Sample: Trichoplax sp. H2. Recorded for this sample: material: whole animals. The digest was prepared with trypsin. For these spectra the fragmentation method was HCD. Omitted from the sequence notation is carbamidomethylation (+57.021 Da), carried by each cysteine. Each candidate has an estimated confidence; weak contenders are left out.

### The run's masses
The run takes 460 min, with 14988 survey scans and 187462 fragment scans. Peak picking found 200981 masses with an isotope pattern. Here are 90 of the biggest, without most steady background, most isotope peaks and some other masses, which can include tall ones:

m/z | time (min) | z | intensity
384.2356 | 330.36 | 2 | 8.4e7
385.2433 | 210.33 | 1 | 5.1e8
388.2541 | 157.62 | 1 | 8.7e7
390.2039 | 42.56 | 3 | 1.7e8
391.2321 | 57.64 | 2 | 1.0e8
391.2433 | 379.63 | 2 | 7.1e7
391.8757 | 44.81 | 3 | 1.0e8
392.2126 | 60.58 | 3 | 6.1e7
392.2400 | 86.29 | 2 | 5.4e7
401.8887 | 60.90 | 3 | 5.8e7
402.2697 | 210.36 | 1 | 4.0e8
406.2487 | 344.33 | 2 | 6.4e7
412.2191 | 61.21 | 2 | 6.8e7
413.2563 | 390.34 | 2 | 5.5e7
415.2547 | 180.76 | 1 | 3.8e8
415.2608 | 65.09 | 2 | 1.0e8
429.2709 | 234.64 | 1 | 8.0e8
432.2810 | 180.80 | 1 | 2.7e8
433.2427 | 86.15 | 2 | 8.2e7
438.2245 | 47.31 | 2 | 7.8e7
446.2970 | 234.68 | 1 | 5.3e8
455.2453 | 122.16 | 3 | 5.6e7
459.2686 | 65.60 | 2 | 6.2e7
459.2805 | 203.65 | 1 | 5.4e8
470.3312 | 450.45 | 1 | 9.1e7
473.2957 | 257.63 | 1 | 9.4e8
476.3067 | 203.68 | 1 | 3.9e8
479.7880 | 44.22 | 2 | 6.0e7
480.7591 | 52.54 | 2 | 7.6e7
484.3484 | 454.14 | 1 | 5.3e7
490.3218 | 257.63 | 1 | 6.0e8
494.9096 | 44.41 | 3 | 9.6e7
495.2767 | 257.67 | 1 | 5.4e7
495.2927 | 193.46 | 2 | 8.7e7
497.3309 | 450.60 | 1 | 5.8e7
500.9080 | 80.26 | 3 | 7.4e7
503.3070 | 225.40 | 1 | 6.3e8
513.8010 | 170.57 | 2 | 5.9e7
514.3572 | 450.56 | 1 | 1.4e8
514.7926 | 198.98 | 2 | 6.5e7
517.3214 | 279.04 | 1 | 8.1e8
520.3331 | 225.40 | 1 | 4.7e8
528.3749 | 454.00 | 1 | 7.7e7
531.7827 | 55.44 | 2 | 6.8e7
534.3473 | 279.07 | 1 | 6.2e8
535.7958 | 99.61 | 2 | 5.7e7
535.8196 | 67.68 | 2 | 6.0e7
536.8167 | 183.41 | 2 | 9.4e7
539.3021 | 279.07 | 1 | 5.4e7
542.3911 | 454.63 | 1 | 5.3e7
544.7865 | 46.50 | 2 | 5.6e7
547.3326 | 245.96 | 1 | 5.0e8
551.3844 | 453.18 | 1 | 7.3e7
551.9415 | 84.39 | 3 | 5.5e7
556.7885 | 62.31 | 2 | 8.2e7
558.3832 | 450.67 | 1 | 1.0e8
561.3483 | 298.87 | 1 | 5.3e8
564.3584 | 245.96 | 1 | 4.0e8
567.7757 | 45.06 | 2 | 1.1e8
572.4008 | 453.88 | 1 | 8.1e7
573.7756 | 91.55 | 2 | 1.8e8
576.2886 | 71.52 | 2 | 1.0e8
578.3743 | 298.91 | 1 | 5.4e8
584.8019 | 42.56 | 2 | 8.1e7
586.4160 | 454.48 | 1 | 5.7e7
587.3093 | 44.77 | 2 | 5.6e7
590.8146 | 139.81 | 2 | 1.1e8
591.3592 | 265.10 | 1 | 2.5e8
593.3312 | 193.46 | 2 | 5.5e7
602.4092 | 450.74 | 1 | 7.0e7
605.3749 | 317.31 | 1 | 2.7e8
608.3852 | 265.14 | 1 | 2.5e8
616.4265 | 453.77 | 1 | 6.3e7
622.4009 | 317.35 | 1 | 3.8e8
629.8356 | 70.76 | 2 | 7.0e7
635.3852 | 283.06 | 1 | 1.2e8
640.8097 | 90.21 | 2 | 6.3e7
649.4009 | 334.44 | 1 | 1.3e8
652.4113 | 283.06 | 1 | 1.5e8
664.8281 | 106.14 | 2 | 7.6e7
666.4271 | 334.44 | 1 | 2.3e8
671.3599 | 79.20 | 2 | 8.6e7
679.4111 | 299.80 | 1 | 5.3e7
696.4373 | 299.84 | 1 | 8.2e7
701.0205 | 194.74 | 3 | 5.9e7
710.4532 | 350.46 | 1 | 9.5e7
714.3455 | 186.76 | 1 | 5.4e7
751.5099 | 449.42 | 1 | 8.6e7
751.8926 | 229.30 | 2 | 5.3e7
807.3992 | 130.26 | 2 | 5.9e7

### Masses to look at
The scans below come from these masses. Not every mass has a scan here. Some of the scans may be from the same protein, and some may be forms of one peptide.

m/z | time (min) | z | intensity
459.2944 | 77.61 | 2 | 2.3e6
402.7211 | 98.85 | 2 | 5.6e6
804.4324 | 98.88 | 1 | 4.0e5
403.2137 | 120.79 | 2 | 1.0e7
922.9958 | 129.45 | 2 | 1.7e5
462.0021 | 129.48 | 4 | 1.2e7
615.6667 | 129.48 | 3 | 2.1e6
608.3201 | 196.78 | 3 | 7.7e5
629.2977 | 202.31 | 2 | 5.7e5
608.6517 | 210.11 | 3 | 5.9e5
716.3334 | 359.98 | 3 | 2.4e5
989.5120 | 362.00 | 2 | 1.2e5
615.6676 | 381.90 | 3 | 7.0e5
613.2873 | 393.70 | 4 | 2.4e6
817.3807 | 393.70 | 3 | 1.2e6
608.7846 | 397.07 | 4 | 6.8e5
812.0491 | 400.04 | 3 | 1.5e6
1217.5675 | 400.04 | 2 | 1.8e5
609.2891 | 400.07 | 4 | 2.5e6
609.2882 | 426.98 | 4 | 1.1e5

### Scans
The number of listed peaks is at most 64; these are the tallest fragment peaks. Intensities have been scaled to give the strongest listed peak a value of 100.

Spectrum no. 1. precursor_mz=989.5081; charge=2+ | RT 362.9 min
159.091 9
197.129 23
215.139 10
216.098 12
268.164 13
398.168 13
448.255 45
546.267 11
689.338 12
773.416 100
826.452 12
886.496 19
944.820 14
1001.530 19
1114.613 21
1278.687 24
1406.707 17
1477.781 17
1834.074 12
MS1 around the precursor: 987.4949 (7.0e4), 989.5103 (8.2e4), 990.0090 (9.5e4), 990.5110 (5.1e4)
Ranked matches:
* LTASQAEYLDIPVEGPFK: fairly confident, 90%
Protein: Adenosylhomocysteinase (TRIADDRAFT_63278, B3RVD8, Trichoplax adhaerens)
Peak labels: y7 at 773.416, y4 at 448.255, b2-H2O at 197.129, y10 at 1114.613, y9 at 1001.530, y8 at 886.496, y12 at 1406.707, b3-H2O at 268.164, int SQ at 216.098, b2 at 215.139

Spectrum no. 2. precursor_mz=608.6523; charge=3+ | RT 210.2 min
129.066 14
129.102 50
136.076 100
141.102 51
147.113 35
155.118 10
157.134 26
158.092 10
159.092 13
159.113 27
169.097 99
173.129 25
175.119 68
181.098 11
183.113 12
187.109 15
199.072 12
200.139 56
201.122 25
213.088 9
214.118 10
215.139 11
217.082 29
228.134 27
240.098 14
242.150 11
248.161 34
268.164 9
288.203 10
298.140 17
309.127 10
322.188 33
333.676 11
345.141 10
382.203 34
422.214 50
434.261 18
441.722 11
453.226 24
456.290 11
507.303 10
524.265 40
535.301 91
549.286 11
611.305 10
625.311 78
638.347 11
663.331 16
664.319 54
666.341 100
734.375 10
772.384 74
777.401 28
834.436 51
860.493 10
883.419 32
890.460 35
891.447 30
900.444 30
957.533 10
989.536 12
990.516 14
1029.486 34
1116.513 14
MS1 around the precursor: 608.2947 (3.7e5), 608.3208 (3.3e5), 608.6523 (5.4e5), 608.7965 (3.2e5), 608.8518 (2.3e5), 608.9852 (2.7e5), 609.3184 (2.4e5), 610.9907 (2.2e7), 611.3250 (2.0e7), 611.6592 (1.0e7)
Ranked matches:
* HGNLLMPAVNIN[Deamidated]DSVTK: leaning, 70%
* HGNLLMPAVNINDSVTK at M+1: doubtful, 15%
* none of these: doubtful, 15%
Protein: Adenosylhomocysteinase (TRIADDRAFT_63278, B3RVD8, Trichoplax adhaerens)
Peak labels under the best match: b6 at 666.341, b5 at 535.301, y6 at 664.319, b8 at 834.436, b4 at 422.214, y1-H2O at 129.102, b10²⁺ at 524.265, y1 at 147.113, b7²⁺ at 382.203, y2 at 248.161, y8 at 891.447, y7 at 777.401, y4 at 434.261, y9 at 990.516, a6 at 638.347, y5 at 549.286, b6²⁺ at 333.676, a5 at 507.303, b3 at 309.127, int PAV at 268.164

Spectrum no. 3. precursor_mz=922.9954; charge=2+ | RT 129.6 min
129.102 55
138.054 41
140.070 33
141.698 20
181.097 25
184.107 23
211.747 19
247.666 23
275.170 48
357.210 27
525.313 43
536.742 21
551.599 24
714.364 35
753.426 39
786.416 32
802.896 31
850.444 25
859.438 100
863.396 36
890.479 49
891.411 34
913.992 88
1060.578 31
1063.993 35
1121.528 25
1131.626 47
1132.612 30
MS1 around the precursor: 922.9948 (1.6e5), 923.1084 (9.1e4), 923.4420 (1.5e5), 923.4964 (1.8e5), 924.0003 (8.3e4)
Ranked matches:
* KLDEEVAAVHLDHLGAK: fairly confident, 90%
Protein: Adenosylhomocysteinase (TRIADDRAFT_63278, B3RVD8, Trichoplax adhaerens)
Peak labels: p-H2O²⁺ at 913.992, y1-H2O at 129.102, y8 at 890.479, y3 at 275.170, y11 at 1131.626, y5 at 525.313, y7 at 753.426, b6 at 714.364, y10 at 1060.578, b3 at 357.210, y16-NH3²⁺ at 850.444

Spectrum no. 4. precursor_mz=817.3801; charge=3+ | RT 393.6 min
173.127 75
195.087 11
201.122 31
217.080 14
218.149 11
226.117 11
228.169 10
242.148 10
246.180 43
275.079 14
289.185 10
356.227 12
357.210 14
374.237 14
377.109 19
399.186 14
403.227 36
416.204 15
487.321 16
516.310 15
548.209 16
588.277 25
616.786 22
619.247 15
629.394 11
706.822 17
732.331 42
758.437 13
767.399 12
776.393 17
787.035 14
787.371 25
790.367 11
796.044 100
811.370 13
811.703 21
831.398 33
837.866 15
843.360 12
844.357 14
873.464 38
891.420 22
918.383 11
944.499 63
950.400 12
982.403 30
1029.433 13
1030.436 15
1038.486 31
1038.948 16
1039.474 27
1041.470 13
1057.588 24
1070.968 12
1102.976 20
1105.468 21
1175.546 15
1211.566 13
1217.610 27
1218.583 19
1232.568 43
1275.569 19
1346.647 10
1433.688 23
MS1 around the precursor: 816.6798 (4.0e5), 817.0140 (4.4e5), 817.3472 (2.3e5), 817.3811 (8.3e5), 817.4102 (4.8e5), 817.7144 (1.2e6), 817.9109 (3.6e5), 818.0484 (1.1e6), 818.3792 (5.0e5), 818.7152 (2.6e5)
Ranked matches:
* M[Oxidation]REDAIVCNIGHFDCELQVK: confident, 99%
Protein: Adenosylhomocysteinase (TRIADDRAFT_63278, B3RVD8, Trichoplax adhaerens)
Peak labels: p-CH4SO³⁺ at 796.044, y2 at 246.180, y10 at 1232.568, b6 at 732.331, b7 at 831.398, y8 at 1038.486, b16²⁺ at 982.403, y9²⁺ at 588.277, y10²⁺ at 616.786, y7 at 891.420, b9 at 1105.468, p-NH3³⁺ at 811.703, b18²⁺ at 1102.976, b11 at 1275.569, y6 at 776.393, b12²⁺ at 706.822, y4 at 487.321, b4 at 548.209, b17²⁺ at 1038.948, b17-NH3²⁺ at 1030.436, b14²⁺ at 837.866, b7²⁺ at 416.204, b5 at 619.247, y9 at 1175.546, y3 at 374.237, int CN at 275.079, y3-NH3 at 357.210, b9-CH4SO at 1041.470, p-H2O³⁺ at 811.370, y3-H2O at 356.227, b7-CH4SO at 767.399, int GH at 195.087, int LQ at 242.148, y2-H2O at 228.169
Further peaks fit a co-eluting peptide: SISECLADELINAAK, charge 2, m/z 817.41; its peaks: b2 at 201.122, y2 at 218.149, y3 at 289.185, y4 at 403.227, y5 at 516.310, y6 at 629.394, y7 at 758.437, y8 at 873.464, y9 at 944.499, y10 at 1057.588, y11 at 1217.610, y12 at 1346.647, y13 at 1433.688

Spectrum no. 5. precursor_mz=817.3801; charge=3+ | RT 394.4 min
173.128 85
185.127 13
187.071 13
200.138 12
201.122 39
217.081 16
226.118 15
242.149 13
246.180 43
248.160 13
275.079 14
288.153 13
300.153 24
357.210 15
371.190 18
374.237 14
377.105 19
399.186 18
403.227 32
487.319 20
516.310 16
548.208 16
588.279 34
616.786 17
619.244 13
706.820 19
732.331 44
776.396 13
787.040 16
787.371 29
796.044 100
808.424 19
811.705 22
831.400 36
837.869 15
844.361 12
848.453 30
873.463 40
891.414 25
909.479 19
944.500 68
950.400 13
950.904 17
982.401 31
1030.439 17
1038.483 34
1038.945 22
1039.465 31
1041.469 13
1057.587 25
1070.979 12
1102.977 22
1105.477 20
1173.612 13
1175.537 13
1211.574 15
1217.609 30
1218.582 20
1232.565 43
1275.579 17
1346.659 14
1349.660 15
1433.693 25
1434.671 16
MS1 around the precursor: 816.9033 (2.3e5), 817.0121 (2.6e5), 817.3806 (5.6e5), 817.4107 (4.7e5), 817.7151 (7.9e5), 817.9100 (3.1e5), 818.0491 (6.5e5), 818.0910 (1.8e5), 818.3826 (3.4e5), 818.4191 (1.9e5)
The same precursor as scan 4. Recurring here: that scan's y4, y6, y7, y8, y9, y9²⁺, y10 and y10²⁺.
Ranked matches:
* M[Oxidation]REDAIVCNIGHFDCELQVK: confident, 99%
Protein: Adenosylhomocysteinase (TRIADDRAFT_63278, B3RVD8, Trichoplax adhaerens)
Peak labels: p-CH4SO³⁺ at 796.044, b6 at 732.331, y10 at 1232.565, y2 at 246.180, b7 at 831.400, y8 at 1038.483, y9²⁺ at 588.279, b16²⁺ at 982.401, y7 at 891.414, int DAI at 300.153, b18²⁺ at 1102.977, p-NH3³⁺ at 811.705, b17²⁺ at 1038.945, b9 at 1105.477, y4 at 487.319, b12²⁺ at 706.820, int ELQ at 371.190, y10²⁺ at 616.786, b11 at 1275.579, b17-NH3²⁺ at 1030.439, b4 at 548.208, b11-CH4SO at 1211.574, b14²⁺ at 837.869, y3-NH3 at 357.210, y3 at 374.237, b5 at 619.244, y6 at 776.396, y9 at 1175.537, b9-CH4SO at 1041.469
Further peaks fit a co-eluting peptide: SISECLADELINAAK, charge 2, m/z 817.41; its peaks: b2 at 201.122, b3 at 288.153, y4 at 403.227, y5 at 516.310, y8 at 873.463, y9 at 944.500, y10 at 1057.587, y11 at 1217.609, y12 at 1346.659, y13 at 1433.693

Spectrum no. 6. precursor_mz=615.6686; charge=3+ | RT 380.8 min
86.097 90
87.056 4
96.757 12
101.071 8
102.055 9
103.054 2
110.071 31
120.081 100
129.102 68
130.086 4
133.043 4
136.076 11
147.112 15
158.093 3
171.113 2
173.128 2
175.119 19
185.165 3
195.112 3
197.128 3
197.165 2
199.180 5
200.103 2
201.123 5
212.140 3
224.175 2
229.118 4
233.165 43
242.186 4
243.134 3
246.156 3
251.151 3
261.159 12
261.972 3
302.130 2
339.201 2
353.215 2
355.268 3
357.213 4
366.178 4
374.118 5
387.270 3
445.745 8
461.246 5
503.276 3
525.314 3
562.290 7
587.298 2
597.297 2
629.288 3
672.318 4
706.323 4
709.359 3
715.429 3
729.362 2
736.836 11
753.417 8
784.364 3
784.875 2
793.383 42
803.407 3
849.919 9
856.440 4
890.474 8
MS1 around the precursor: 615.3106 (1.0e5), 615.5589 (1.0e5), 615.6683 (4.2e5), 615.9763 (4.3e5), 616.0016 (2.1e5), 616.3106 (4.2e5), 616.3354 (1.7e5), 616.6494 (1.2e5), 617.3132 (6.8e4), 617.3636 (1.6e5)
The same neutral mass as scan 3, at another charge, but 251 min later. Recurring here: scan 3's b3, y5, y7 and y8.
Ranked matches:
* KLDEEVAAVHLDHLGAK: confident, 99%
Protein: Adenosylhomocysteinase (TRIADDRAFT_63278, B3RVD8, Trichoplax adhaerens)
Peak labels: immonium L/I at 86.097, y1-H2O at 129.102, immonium H at 110.071, y1 at 147.112, immonium E at 102.055, y8 at 890.474, y8²⁺ at 445.745, y7 at 753.417, y2-NH3 at 201.123, int DEE at 374.118, y1-NH3 at 130.086, b2 at 242.186, b3 at 357.213, int HLD at 366.178, b8 at 856.440, y5 at 525.314, b3-H2O at 339.201, b2-H2O at 224.175

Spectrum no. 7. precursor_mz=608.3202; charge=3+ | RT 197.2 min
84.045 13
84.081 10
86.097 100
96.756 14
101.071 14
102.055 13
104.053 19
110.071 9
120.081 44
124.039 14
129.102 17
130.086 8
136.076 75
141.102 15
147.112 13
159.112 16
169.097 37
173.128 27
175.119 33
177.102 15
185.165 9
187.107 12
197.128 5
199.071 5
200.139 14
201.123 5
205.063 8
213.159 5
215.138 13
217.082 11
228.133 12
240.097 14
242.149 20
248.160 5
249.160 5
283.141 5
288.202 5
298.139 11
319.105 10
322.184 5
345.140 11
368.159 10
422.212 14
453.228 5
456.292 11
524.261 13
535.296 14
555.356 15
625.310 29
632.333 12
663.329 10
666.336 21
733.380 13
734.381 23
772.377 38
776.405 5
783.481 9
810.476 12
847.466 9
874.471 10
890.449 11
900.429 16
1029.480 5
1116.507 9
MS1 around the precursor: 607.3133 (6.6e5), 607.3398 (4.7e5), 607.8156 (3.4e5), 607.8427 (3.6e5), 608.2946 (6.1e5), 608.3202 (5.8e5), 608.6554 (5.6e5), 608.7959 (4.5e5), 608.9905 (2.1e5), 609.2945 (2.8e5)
Ranked matches:
* HGNLLMPAVNINDSVTK: confident, 99%
Protein: Adenosylhomocysteinase (TRIADDRAFT_63278, B3RVD8, Trichoplax adhaerens)
Peak labels: immonium L/I at 86.097, b6 at 666.336, immonium M at 104.053, y1-H2O at 129.102, b4 at 422.212, b5 at 535.296, y1 at 147.112, y8 at 890.449, y6 at 663.329, immonium K-NH3 at 84.081, immonium H at 110.071, y1-NH3 at 130.086, y2 at 248.160, y7 at 776.405
Further peaks fit a co-eluting peptide: VSEQFTAMFR, charge 2, m/z 608.29; its peaks: y1 at 175.119, b2 at 187.107, y2 at 322.184, y3 at 453.228, y4 at 524.261, y5 at 625.310, y6 at 772.377, y7 at 900.429, y8 at 1029.480, y9 at 1116.507

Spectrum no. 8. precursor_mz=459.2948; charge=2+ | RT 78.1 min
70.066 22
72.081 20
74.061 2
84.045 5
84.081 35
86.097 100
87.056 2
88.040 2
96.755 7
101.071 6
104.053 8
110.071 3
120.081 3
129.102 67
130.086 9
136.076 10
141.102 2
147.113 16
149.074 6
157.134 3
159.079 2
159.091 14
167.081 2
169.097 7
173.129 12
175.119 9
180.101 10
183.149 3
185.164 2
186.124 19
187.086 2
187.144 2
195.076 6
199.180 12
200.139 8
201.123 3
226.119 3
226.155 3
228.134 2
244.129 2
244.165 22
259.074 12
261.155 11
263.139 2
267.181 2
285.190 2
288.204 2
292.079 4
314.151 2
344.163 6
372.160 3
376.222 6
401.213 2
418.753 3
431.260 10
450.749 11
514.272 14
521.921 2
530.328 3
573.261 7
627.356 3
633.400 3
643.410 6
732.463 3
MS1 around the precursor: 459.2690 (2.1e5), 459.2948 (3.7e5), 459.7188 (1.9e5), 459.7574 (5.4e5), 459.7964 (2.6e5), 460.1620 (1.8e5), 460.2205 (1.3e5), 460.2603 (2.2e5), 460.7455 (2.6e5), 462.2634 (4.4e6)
Ranked matches:
* GKVYLLPK: leaning, 80%
* none of these: doubtful, 20%
Protein: Adenosylhomocysteinase (TRIADDRAFT_63278, B3RVD8, Trichoplax adhaerens), if the peptide is right
Peak labels: immonium L/I at 86.097, y1-H2O at 129.102, immonium K-NH3 at 84.081, y2 at 244.165, immonium P at 70.066, immonium V at 72.081, b2 at 186.124, y1 at 147.113, immonium Y at 136.076, y1-NH3 at 130.086, b2-NH3 at 169.097, int VYL at 376.222, y6 at 732.463, y5 at 633.400, y2-H2O at 226.155, b3-H2O at 267.181, b3 at 285.190

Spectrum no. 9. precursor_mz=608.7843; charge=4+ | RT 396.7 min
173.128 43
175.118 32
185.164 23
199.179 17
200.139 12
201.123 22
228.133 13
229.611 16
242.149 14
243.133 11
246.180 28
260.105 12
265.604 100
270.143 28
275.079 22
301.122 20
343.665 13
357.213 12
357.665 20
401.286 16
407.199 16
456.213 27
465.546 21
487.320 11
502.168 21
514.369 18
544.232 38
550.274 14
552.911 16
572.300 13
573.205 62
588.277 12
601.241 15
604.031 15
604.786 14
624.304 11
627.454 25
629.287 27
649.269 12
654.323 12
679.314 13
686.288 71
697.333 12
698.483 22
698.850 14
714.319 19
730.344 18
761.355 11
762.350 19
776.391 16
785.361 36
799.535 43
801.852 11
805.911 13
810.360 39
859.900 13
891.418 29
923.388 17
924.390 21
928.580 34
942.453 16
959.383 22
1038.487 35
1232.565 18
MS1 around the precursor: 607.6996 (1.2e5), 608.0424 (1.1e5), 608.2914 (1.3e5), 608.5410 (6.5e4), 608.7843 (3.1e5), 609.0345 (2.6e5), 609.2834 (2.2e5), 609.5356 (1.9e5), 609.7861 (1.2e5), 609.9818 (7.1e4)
Against scan 4, the neutral mass is about 18.01 Da lighter. The peaks in common include that scan's y2, y4, y6, y7, y8, y9²⁺ and y10. Shifted by that mass, divided by the ion's charge: that scan's b5 to 601.241, b6 to 714.319, b7²⁺ to 407.199.
Ranked matches:
* M[Oxidation]RED[Dehydrated]AIVCNIGHFDCELQVK: leaning, 65%
* M[Oxidation]RE[Dehydrated]DAIVCNIGHFDCELQVK: doubtful, 25%
Protein: Adenosylhomocysteinase (TRIADDRAFT_63278, B3RVD8, Trichoplax adhaerens)
Peak labels under the best match: b4²⁺ at 265.604, y13²⁺ at 810.360, b9²⁺ at 544.232, y8 at 1038.487, y7 at 891.418, y2 at 246.180, b11²⁺ at 629.287, b12³⁺ at 465.546, b5²⁺ at 301.122, b6²⁺ at 357.665, b6 at 714.319, y12²⁺ at 730.344, y10 at 1232.565, y6 at 776.391, b7²⁺ at 407.199, b14³⁺ at 552.911, b5 at 601.241, y14²⁺ at 859.900, y3-NH3 at 357.213, b16³⁺ at 649.269, y9²⁺ at 588.277, y4 at 487.320, y13-NH3²⁺ at 801.852

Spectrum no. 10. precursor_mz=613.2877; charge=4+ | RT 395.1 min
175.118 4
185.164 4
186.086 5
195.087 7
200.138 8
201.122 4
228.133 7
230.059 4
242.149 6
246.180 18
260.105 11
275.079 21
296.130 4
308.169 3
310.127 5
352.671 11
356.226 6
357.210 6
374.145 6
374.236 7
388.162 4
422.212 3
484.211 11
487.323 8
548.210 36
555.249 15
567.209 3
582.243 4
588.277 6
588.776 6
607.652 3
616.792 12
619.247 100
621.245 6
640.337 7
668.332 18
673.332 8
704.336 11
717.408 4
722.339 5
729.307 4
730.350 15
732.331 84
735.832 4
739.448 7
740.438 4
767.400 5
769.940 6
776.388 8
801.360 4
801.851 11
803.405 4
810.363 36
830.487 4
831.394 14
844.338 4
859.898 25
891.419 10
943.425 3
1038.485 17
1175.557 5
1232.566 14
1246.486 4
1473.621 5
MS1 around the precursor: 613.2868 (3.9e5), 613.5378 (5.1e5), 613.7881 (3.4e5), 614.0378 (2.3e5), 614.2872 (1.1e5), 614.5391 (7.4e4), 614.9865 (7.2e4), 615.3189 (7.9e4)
The same neutral mass as scan 4, in a different charge state. Shared peaks include scan 4's y3, y4, y6, y7, y8, y9²⁺, y10 and y10²⁺.
Ranked matches:
* M[Oxidation]REDAIVCNIGHFDCELQVK: confident, 99%
Protein: Adenosylhomocysteinase (TRIADDRAFT_63278, B3RVD8, Trichoplax adhaerens)
Peak labels: b5 at 619.247, b6 at 732.331, b4 at 548.210, y13²⁺ at 810.363, y14²⁺ at 859.898, int CN at 275.079, y2 at 246.180, b6-CH4SO at 668.332, y8 at 1038.485, b5-CH4SO at 555.249, y12²⁺ at 730.350, b7 at 831.394, y10 at 1232.566, y10²⁺ at 616.792, int VC at 260.105, b4-CH4SO at 484.211, a6 at 704.336, y13-NH3²⁺ at 801.851, y7 at 891.419, y11²⁺ at 673.332, y4 at 487.323, int NI-CO at 200.138, y6 at 776.388, int GH at 195.087, int NI at 228.133, y3 at 374.236, y9²⁺ isotope at 588.776, int VCN at 374.145, y9²⁺ at 588.277, int LQ at 242.149, y3-NH3 at 357.210, y3-H2O at 356.226, b5²⁺ at 310.127, b7-CH4SO at 767.400, int CNI at 388.162, a7 at 803.405, y13-H2O²⁺ at 801.360, int NIGH at 422.212, int IGH at 308.169

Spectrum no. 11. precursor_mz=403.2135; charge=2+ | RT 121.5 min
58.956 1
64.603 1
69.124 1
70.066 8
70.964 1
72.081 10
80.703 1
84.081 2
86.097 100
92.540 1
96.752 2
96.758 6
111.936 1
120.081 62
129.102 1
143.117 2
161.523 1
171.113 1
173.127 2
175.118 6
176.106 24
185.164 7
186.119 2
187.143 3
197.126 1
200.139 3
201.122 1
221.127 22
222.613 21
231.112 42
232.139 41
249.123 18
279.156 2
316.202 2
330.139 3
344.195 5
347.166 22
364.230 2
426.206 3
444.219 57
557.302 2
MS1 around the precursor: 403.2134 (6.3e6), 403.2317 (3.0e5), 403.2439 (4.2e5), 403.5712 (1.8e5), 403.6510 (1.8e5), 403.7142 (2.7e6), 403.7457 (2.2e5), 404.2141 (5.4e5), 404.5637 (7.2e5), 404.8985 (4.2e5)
Ranked matches:
* FTLPN[Deamidated]GR: confident, 99%
Protein: Adenosylhomocysteinase (TRIADDRAFT_63278, B3RVD8, Trichoplax adhaerens)
Peak labels: immonium L/I at 86.097, immonium F at 120.081, y4 at 444.219, b2-H2O at 231.112, y2 at 232.139, a2 at 221.127, y3 at 347.166, y4²⁺ at 222.613, b2 at 249.123, immonium P at 70.066, y1 at 175.118, b3-H2O at 344.195, y3-NH3 at 330.139, y4-H2O at 426.206, y5 at 557.302, y5²⁺ at 279.156

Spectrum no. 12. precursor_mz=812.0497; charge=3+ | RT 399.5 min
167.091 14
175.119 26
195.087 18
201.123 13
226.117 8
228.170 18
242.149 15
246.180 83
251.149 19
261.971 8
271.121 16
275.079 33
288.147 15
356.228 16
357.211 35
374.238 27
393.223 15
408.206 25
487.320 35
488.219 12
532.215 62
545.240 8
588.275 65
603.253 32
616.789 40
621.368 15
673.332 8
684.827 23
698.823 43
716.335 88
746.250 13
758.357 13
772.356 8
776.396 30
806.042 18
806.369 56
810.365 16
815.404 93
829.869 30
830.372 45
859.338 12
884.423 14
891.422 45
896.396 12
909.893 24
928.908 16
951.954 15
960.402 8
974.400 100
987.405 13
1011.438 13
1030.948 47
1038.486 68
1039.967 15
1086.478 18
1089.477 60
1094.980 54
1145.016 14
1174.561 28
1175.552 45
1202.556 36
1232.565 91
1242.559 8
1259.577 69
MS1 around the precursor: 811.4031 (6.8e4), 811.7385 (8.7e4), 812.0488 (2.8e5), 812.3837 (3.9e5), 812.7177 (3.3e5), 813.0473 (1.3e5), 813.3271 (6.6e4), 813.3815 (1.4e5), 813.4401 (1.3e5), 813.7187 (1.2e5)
Relative to scan 4, this peptide measures about 15.99 Da lighter. The peaks in common include that scan's y4, y6, y7, y8, y9, y9²⁺, y10 and y10²⁺. Moved by the same mass, divided by the ion's charge: scan 4's b4 to 532.215, b5 to 603.253, b6 to 716.335, b7 to 815.404, b7²⁺ to 408.206.
Ranked matches:
* MREDAIVCNIGHFDCELQVK: confident, 99%
Protein: Adenosylhomocysteinase (TRIADDRAFT_63278, B3RVD8, Trichoplax adhaerens)
Peak labels: b16²⁺ at 974.400, b7 at 815.404, y10 at 1232.565, b6 at 716.335, y2 at 246.180, b11 at 1259.577, y8 at 1038.486, y9²⁺ at 588.275, b4 at 532.215, b9 at 1089.477, p-NH3³⁺ at 806.369, b18²⁺ at 1094.980, b17²⁺ at 1030.948, y9 at 1175.552, y7 at 891.422, b14²⁺ isotope at 830.372, b12²⁺ at 698.823, y10²⁺ at 616.789, b10 at 1202.556, y4 at 487.320, y3-NH3 at 357.211, int CN at 275.079, b5 at 603.253, y6 at 776.396, b14²⁺ at 829.869, a10 at 1174.561, y3 at 374.238, b7²⁺ at 408.206, b15²⁺ at 909.893, int GH at 195.087, p-H2O³⁺ at 806.042, y2-H2O at 228.170, b2-NH3 at 271.121, y13²⁺ at 810.365, y3-H2O at 356.228, y16²⁺ at 951.954, int LQ at 242.149, b2 at 288.147, int GH-CO at 167.091, b8²⁺ at 488.219, b13²⁺ at 772.356, y11²⁺ at 673.332, b9²⁺ at 545.240, b11-NH3 at 1242.559

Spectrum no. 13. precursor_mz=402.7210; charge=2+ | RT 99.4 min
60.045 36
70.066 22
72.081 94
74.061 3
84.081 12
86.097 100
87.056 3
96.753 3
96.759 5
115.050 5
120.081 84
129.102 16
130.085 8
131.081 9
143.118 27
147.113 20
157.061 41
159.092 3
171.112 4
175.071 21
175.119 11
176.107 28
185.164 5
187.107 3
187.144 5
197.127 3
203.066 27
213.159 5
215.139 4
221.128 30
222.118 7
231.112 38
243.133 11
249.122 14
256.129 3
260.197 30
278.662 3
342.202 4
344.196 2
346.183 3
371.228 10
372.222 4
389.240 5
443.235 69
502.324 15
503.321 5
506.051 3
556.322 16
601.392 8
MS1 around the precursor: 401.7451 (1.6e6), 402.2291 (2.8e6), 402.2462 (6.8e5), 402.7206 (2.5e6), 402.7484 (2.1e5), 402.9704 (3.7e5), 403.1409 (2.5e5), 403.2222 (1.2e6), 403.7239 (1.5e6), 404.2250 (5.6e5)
Compared with scan 11, the neutral mass is about 0.99 Da lighter. Shared peaks include scan 11's b2 and y1. Shifted by that mass, divided by the ion's charge: that scan's y3 to 346.183, y4 to 443.235, y4²⁺ to 222.118, y5 to 556.322, y5²⁺ to 278.662.
Ranked matches:
* FTLPNGR: fairly confident, 90%
Protein: Adenosylhomocysteinase (TRIADDRAFT_63278, B3RVD8, Trichoplax adhaerens)
Peak labels: immonium L/I at 86.097, immonium F at 120.081, y4 at 443.235, b2-H2O at 231.112, a2 at 221.128, immonium P at 70.066, y5 at 556.322, b2 at 249.122, y1 at 175.119, y4²⁺ at 222.118, int TL-CO at 187.144, int TL at 215.139, int TL-H2O at 197.127, y5²⁺ at 278.662, y3 at 346.183, immonium N at 87.056, immonium T at 74.061, b3-H2O at 344.196

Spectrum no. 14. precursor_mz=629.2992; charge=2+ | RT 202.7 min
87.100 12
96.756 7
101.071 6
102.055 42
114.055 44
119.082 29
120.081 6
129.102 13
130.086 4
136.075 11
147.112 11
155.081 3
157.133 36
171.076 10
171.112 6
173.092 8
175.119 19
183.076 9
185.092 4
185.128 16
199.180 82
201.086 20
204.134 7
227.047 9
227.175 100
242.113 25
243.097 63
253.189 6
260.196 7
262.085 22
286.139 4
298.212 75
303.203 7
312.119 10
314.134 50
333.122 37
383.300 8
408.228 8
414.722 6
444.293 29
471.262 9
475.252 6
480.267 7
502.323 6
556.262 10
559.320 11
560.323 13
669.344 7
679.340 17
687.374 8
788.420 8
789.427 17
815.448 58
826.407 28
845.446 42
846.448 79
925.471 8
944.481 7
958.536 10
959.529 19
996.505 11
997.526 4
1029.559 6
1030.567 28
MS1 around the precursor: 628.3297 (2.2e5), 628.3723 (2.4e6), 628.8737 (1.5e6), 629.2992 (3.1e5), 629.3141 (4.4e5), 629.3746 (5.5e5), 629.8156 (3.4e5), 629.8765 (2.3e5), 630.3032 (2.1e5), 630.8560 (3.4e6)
Ranked matches:
* TCAVFGFGDVGK: fairly confident, 90%
Protein: Adenosylhomocysteinase (TRIADDRAFT_63278, B3RVD8, Trichoplax adhaerens)
Peak labels: b3 at 333.122, y8 at 826.407, b2 at 262.085, y7 at 679.340, y1-H2O at 129.102, y10 at 996.505, y1 at 147.112, y9 at 925.471, y3 at 303.203, y2 at 204.134, y5 at 475.252, immonium F at 120.081, y1-NH3 at 130.086

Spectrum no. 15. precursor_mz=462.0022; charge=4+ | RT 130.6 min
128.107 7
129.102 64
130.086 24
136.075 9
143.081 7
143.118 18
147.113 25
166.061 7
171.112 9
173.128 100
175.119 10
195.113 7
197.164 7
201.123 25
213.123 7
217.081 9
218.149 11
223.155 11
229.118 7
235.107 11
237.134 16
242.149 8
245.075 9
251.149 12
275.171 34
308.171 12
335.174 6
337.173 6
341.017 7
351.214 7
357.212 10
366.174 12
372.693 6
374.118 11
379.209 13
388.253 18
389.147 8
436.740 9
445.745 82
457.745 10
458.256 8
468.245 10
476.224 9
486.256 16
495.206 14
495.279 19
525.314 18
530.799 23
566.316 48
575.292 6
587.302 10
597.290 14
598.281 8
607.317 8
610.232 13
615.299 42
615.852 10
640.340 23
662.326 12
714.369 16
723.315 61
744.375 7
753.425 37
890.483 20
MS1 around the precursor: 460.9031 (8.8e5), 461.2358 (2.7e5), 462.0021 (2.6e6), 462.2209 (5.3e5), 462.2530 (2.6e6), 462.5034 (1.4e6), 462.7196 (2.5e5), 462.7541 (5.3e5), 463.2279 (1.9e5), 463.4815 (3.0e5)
The same neutral mass as scan 3, at another charge. The peaks in common include that scan's b3, b6, y3, y5, y7 and y8.
Ranked matches:
* KLDEEVAAVHLDHLGAK: confident, 99%
Protein: Adenosylhomocysteinase (TRIADDRAFT_63278, B3RVD8, Trichoplax adhaerens)
Peak labels: y8²⁺ at 445.745, y1-H2O at 129.102, y11²⁺ at 566.316, b5 at 615.299, y7 at 753.425, y3 at 275.171, y2-NH3 at 201.123, y1 at 147.113, y1-NH3 at 130.086, y10²⁺ at 530.799, y6 at 640.340, y8 at 890.483, y9²⁺ at 495.279, y5 at 525.314, int VA-CO at 143.118, y4 at 388.253, int VH at 237.134, b4 at 486.256, b6 at 714.369, b5-H2O at 597.290, int AAVH at 379.209, int HLD at 366.174, int HL at 251.149, int AVH at 308.171, int HL-CO at 223.155, y2 at 218.149, int DEE at 374.118, b4-H2O at 468.245, b3 at 357.212, y12²⁺ at 615.852, p-NH3⁴⁺ at 457.745, a5 at 587.302, int VA at 171.112, int DE at 245.075, int DE-CO at 217.081, y8-H2O²⁺ at 436.740, int VAA at 242.149, int LD at 229.118, int AA at 143.081
Further peaks fit a co-eluting peptide: SILDCMGK, charge 2, m/z 462.22; its peaks: y3 at 335.174, y4 at 495.206, y5 at 610.232, y6 at 723.315

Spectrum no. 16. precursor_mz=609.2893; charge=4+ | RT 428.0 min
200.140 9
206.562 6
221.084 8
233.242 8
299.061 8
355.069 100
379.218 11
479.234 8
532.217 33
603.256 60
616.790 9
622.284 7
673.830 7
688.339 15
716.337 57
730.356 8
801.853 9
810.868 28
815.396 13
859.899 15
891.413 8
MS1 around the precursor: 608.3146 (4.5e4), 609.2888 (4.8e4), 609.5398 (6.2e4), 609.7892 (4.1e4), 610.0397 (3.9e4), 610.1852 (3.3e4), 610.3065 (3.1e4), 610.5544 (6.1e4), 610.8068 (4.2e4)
The same neutral mass as scan 12, at another charge, but 28 min later. The peaks in common include scan 12's b4, b5, b6, b7, y7 and y10²⁺.
Ranked matches:
* MREDAIVCNIGHFDCELQVK: fairly confident, 90%
Protein: Adenosylhomocysteinase (TRIADDRAFT_63278, B3RVD8, Trichoplax adhaerens)
Peak labels: b5 at 603.256, b6 at 716.337, b4 at 532.217, a6 at 688.339, y14²⁺ at 859.899, b7 at 815.396, y10²⁺ at 616.790, y13-NH3²⁺ at 801.853, y12²⁺ at 730.356, y7 at 891.413

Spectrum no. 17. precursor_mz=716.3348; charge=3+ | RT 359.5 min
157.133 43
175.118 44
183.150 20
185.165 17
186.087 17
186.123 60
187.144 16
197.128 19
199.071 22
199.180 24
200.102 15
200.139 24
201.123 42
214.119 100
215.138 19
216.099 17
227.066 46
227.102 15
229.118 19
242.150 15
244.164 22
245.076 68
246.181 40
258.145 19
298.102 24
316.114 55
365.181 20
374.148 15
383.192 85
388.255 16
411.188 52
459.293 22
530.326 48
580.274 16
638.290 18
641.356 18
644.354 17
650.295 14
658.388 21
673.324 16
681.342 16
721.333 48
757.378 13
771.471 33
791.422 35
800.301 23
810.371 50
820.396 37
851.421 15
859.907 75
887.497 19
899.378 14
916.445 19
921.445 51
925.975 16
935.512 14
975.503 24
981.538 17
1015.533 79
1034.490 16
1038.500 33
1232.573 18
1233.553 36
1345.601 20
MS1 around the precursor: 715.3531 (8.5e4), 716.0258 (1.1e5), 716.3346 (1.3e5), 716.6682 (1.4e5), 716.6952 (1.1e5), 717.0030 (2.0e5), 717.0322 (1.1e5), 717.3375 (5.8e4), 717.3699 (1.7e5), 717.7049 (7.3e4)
Compared with scan 12, the neutral mass is about 287.14 Da lighter. Recurring here: scan 12's y2, y8, y10, y11²⁺ and y13²⁺. Shifted by that mass: that scan's b4 to 245.076 (b2 here), b5 to 316.114 (b3 here).
Ranked matches:
* EDAIVCNIGHFDCELQVK: confident, 99%
Protein: Adenosylhomocysteinase (TRIADDRAFT_63278, B3RVD8, Trichoplax adhaerens)
Peak labels: y14²⁺ at 859.907, b2 at 245.076, b3 at 316.114, b4-H2O at 411.188, y13²⁺ at 810.371, b2-H2O at 227.066, y2 at 246.181, y8 at 1038.500, b3-H2O at 298.102, y4²⁺ at 244.164, y15²⁺ at 916.445, y10 at 1232.573, y11²⁺ at 673.324, int VCN at 374.148

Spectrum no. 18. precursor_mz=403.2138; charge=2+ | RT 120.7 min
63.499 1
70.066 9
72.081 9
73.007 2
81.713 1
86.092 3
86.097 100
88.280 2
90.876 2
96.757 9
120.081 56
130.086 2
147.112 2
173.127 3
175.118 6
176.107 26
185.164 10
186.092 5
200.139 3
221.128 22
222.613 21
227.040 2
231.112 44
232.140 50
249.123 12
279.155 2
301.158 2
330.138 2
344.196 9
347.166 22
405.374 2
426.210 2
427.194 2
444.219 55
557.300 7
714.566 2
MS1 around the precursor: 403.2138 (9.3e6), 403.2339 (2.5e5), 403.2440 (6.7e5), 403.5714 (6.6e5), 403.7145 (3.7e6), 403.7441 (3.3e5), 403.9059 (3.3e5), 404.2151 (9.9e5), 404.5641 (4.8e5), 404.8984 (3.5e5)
Same precursor as scan 11. The peaks in common include scan 11's b2, y1, y2, y3, y4, y4²⁺, y5 and y5²⁺.
Ranked matches:
* FTLPN[Deamidated]GR: confident, 99%
Protein: Adenosylhomocysteinase (TRIADDRAFT_63278, B3RVD8, Trichoplax adhaerens)
Peak labels: immonium L/I at 86.097, immonium F at 120.081, y4 at 444.219, y2 at 232.140, b2-H2O at 231.112, a2 at 221.128, y3 at 347.166, y4²⁺ at 222.613, b2 at 249.123, immonium P at 70.066, b3-H2O at 344.196, y5 at 557.300, y1 at 175.118, y5²⁺ at 279.155, y4-NH3 at 427.194, y4-H2O at 426.210, y3-NH3 at 330.138

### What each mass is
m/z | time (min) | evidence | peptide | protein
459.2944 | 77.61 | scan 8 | GKVYLLPK (uncertain) | Adenosylhomocysteinase (B3RVD8), if the peptide is right
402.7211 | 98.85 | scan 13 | FTLPNGR | Adenosylhomocysteinase (B3RVD8)
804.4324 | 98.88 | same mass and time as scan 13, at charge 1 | FTLPNGR | Adenosylhomocysteinase (B3RVD8)
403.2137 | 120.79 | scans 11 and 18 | FTLPN[Deamidated]GR | Adenosylhomocysteinase (B3RVD8)
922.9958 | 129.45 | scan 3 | KLDEEVAAVHLDHLGAK | Adenosylhomocysteinase (B3RVD8)
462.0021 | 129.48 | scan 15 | KLDEEVAAVHLDHLGAK | Adenosylhomocysteinase (B3RVD8)
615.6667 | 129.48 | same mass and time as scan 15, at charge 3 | KLDEEVAAVHLDHLGAK | Adenosylhomocysteinase (B3RVD8)
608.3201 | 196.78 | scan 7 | HGNLLMPAVNINDSVTK | Adenosylhomocysteinase (B3RVD8)
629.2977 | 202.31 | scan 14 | TCAVFGFGDVGK | Adenosylhomocysteinase (B3RVD8)
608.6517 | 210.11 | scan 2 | HGNLLMPAVNIN[Deamidated]DSVTK (uncertain) | Adenosylhomocysteinase (B3RVD8)
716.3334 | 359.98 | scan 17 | EDAIVCNIGHFDCELQVK | Adenosylhomocysteinase (B3RVD8)
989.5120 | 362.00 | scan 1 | LTASQAEYLDIPVEGPFK | Adenosylhomocysteinase (B3RVD8)
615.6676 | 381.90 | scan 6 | KLDEEVAAVHLDHLGAK | Adenosylhomocysteinase (B3RVD8)
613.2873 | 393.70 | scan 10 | M[Oxidation]REDAIVCNIGHFDCELQVK | Adenosylhomocysteinase (B3RVD8)
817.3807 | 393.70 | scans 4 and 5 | M[Oxidation]REDAIVCNIGHFDCELQVK | Adenosylhomocysteinase (B3RVD8)
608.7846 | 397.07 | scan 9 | M[Oxidation]RED[Dehydrated]AIVCNIGHFDCELQVK (site uncertain) | Adenosylhomocysteinase (B3RVD8)
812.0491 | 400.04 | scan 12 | MREDAIVCNIGHFDCELQVK | Adenosylhomocysteinase (B3RVD8)
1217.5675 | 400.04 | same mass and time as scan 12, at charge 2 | MREDAIVCNIGHFDCELQVK | Adenosylhomocysteinase (B3RVD8)
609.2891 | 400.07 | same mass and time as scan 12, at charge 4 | MREDAIVCNIGHFDCELQVK | Adenosylhomocysteinase (B3RVD8)
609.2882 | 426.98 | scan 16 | MREDAIVCNIGHFDCELQVK | Adenosylhomocysteinase (B3RVD8)

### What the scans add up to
- Scans 1, 2, 3, 4, 5, 6, 7, 9, 10, 11, 12, 13, 14, 15, 16, 17 and 18: 7 peptides of Adenosylhomocysteinase (TRIADDRAFT_63278, B3RVD8, Trichoplax adhaerens). These scans cover residues 171-187, 216-227, 291-310, 328-334, 390-406 and 410-427 of its 433 residues. Scan 8 may belong here too.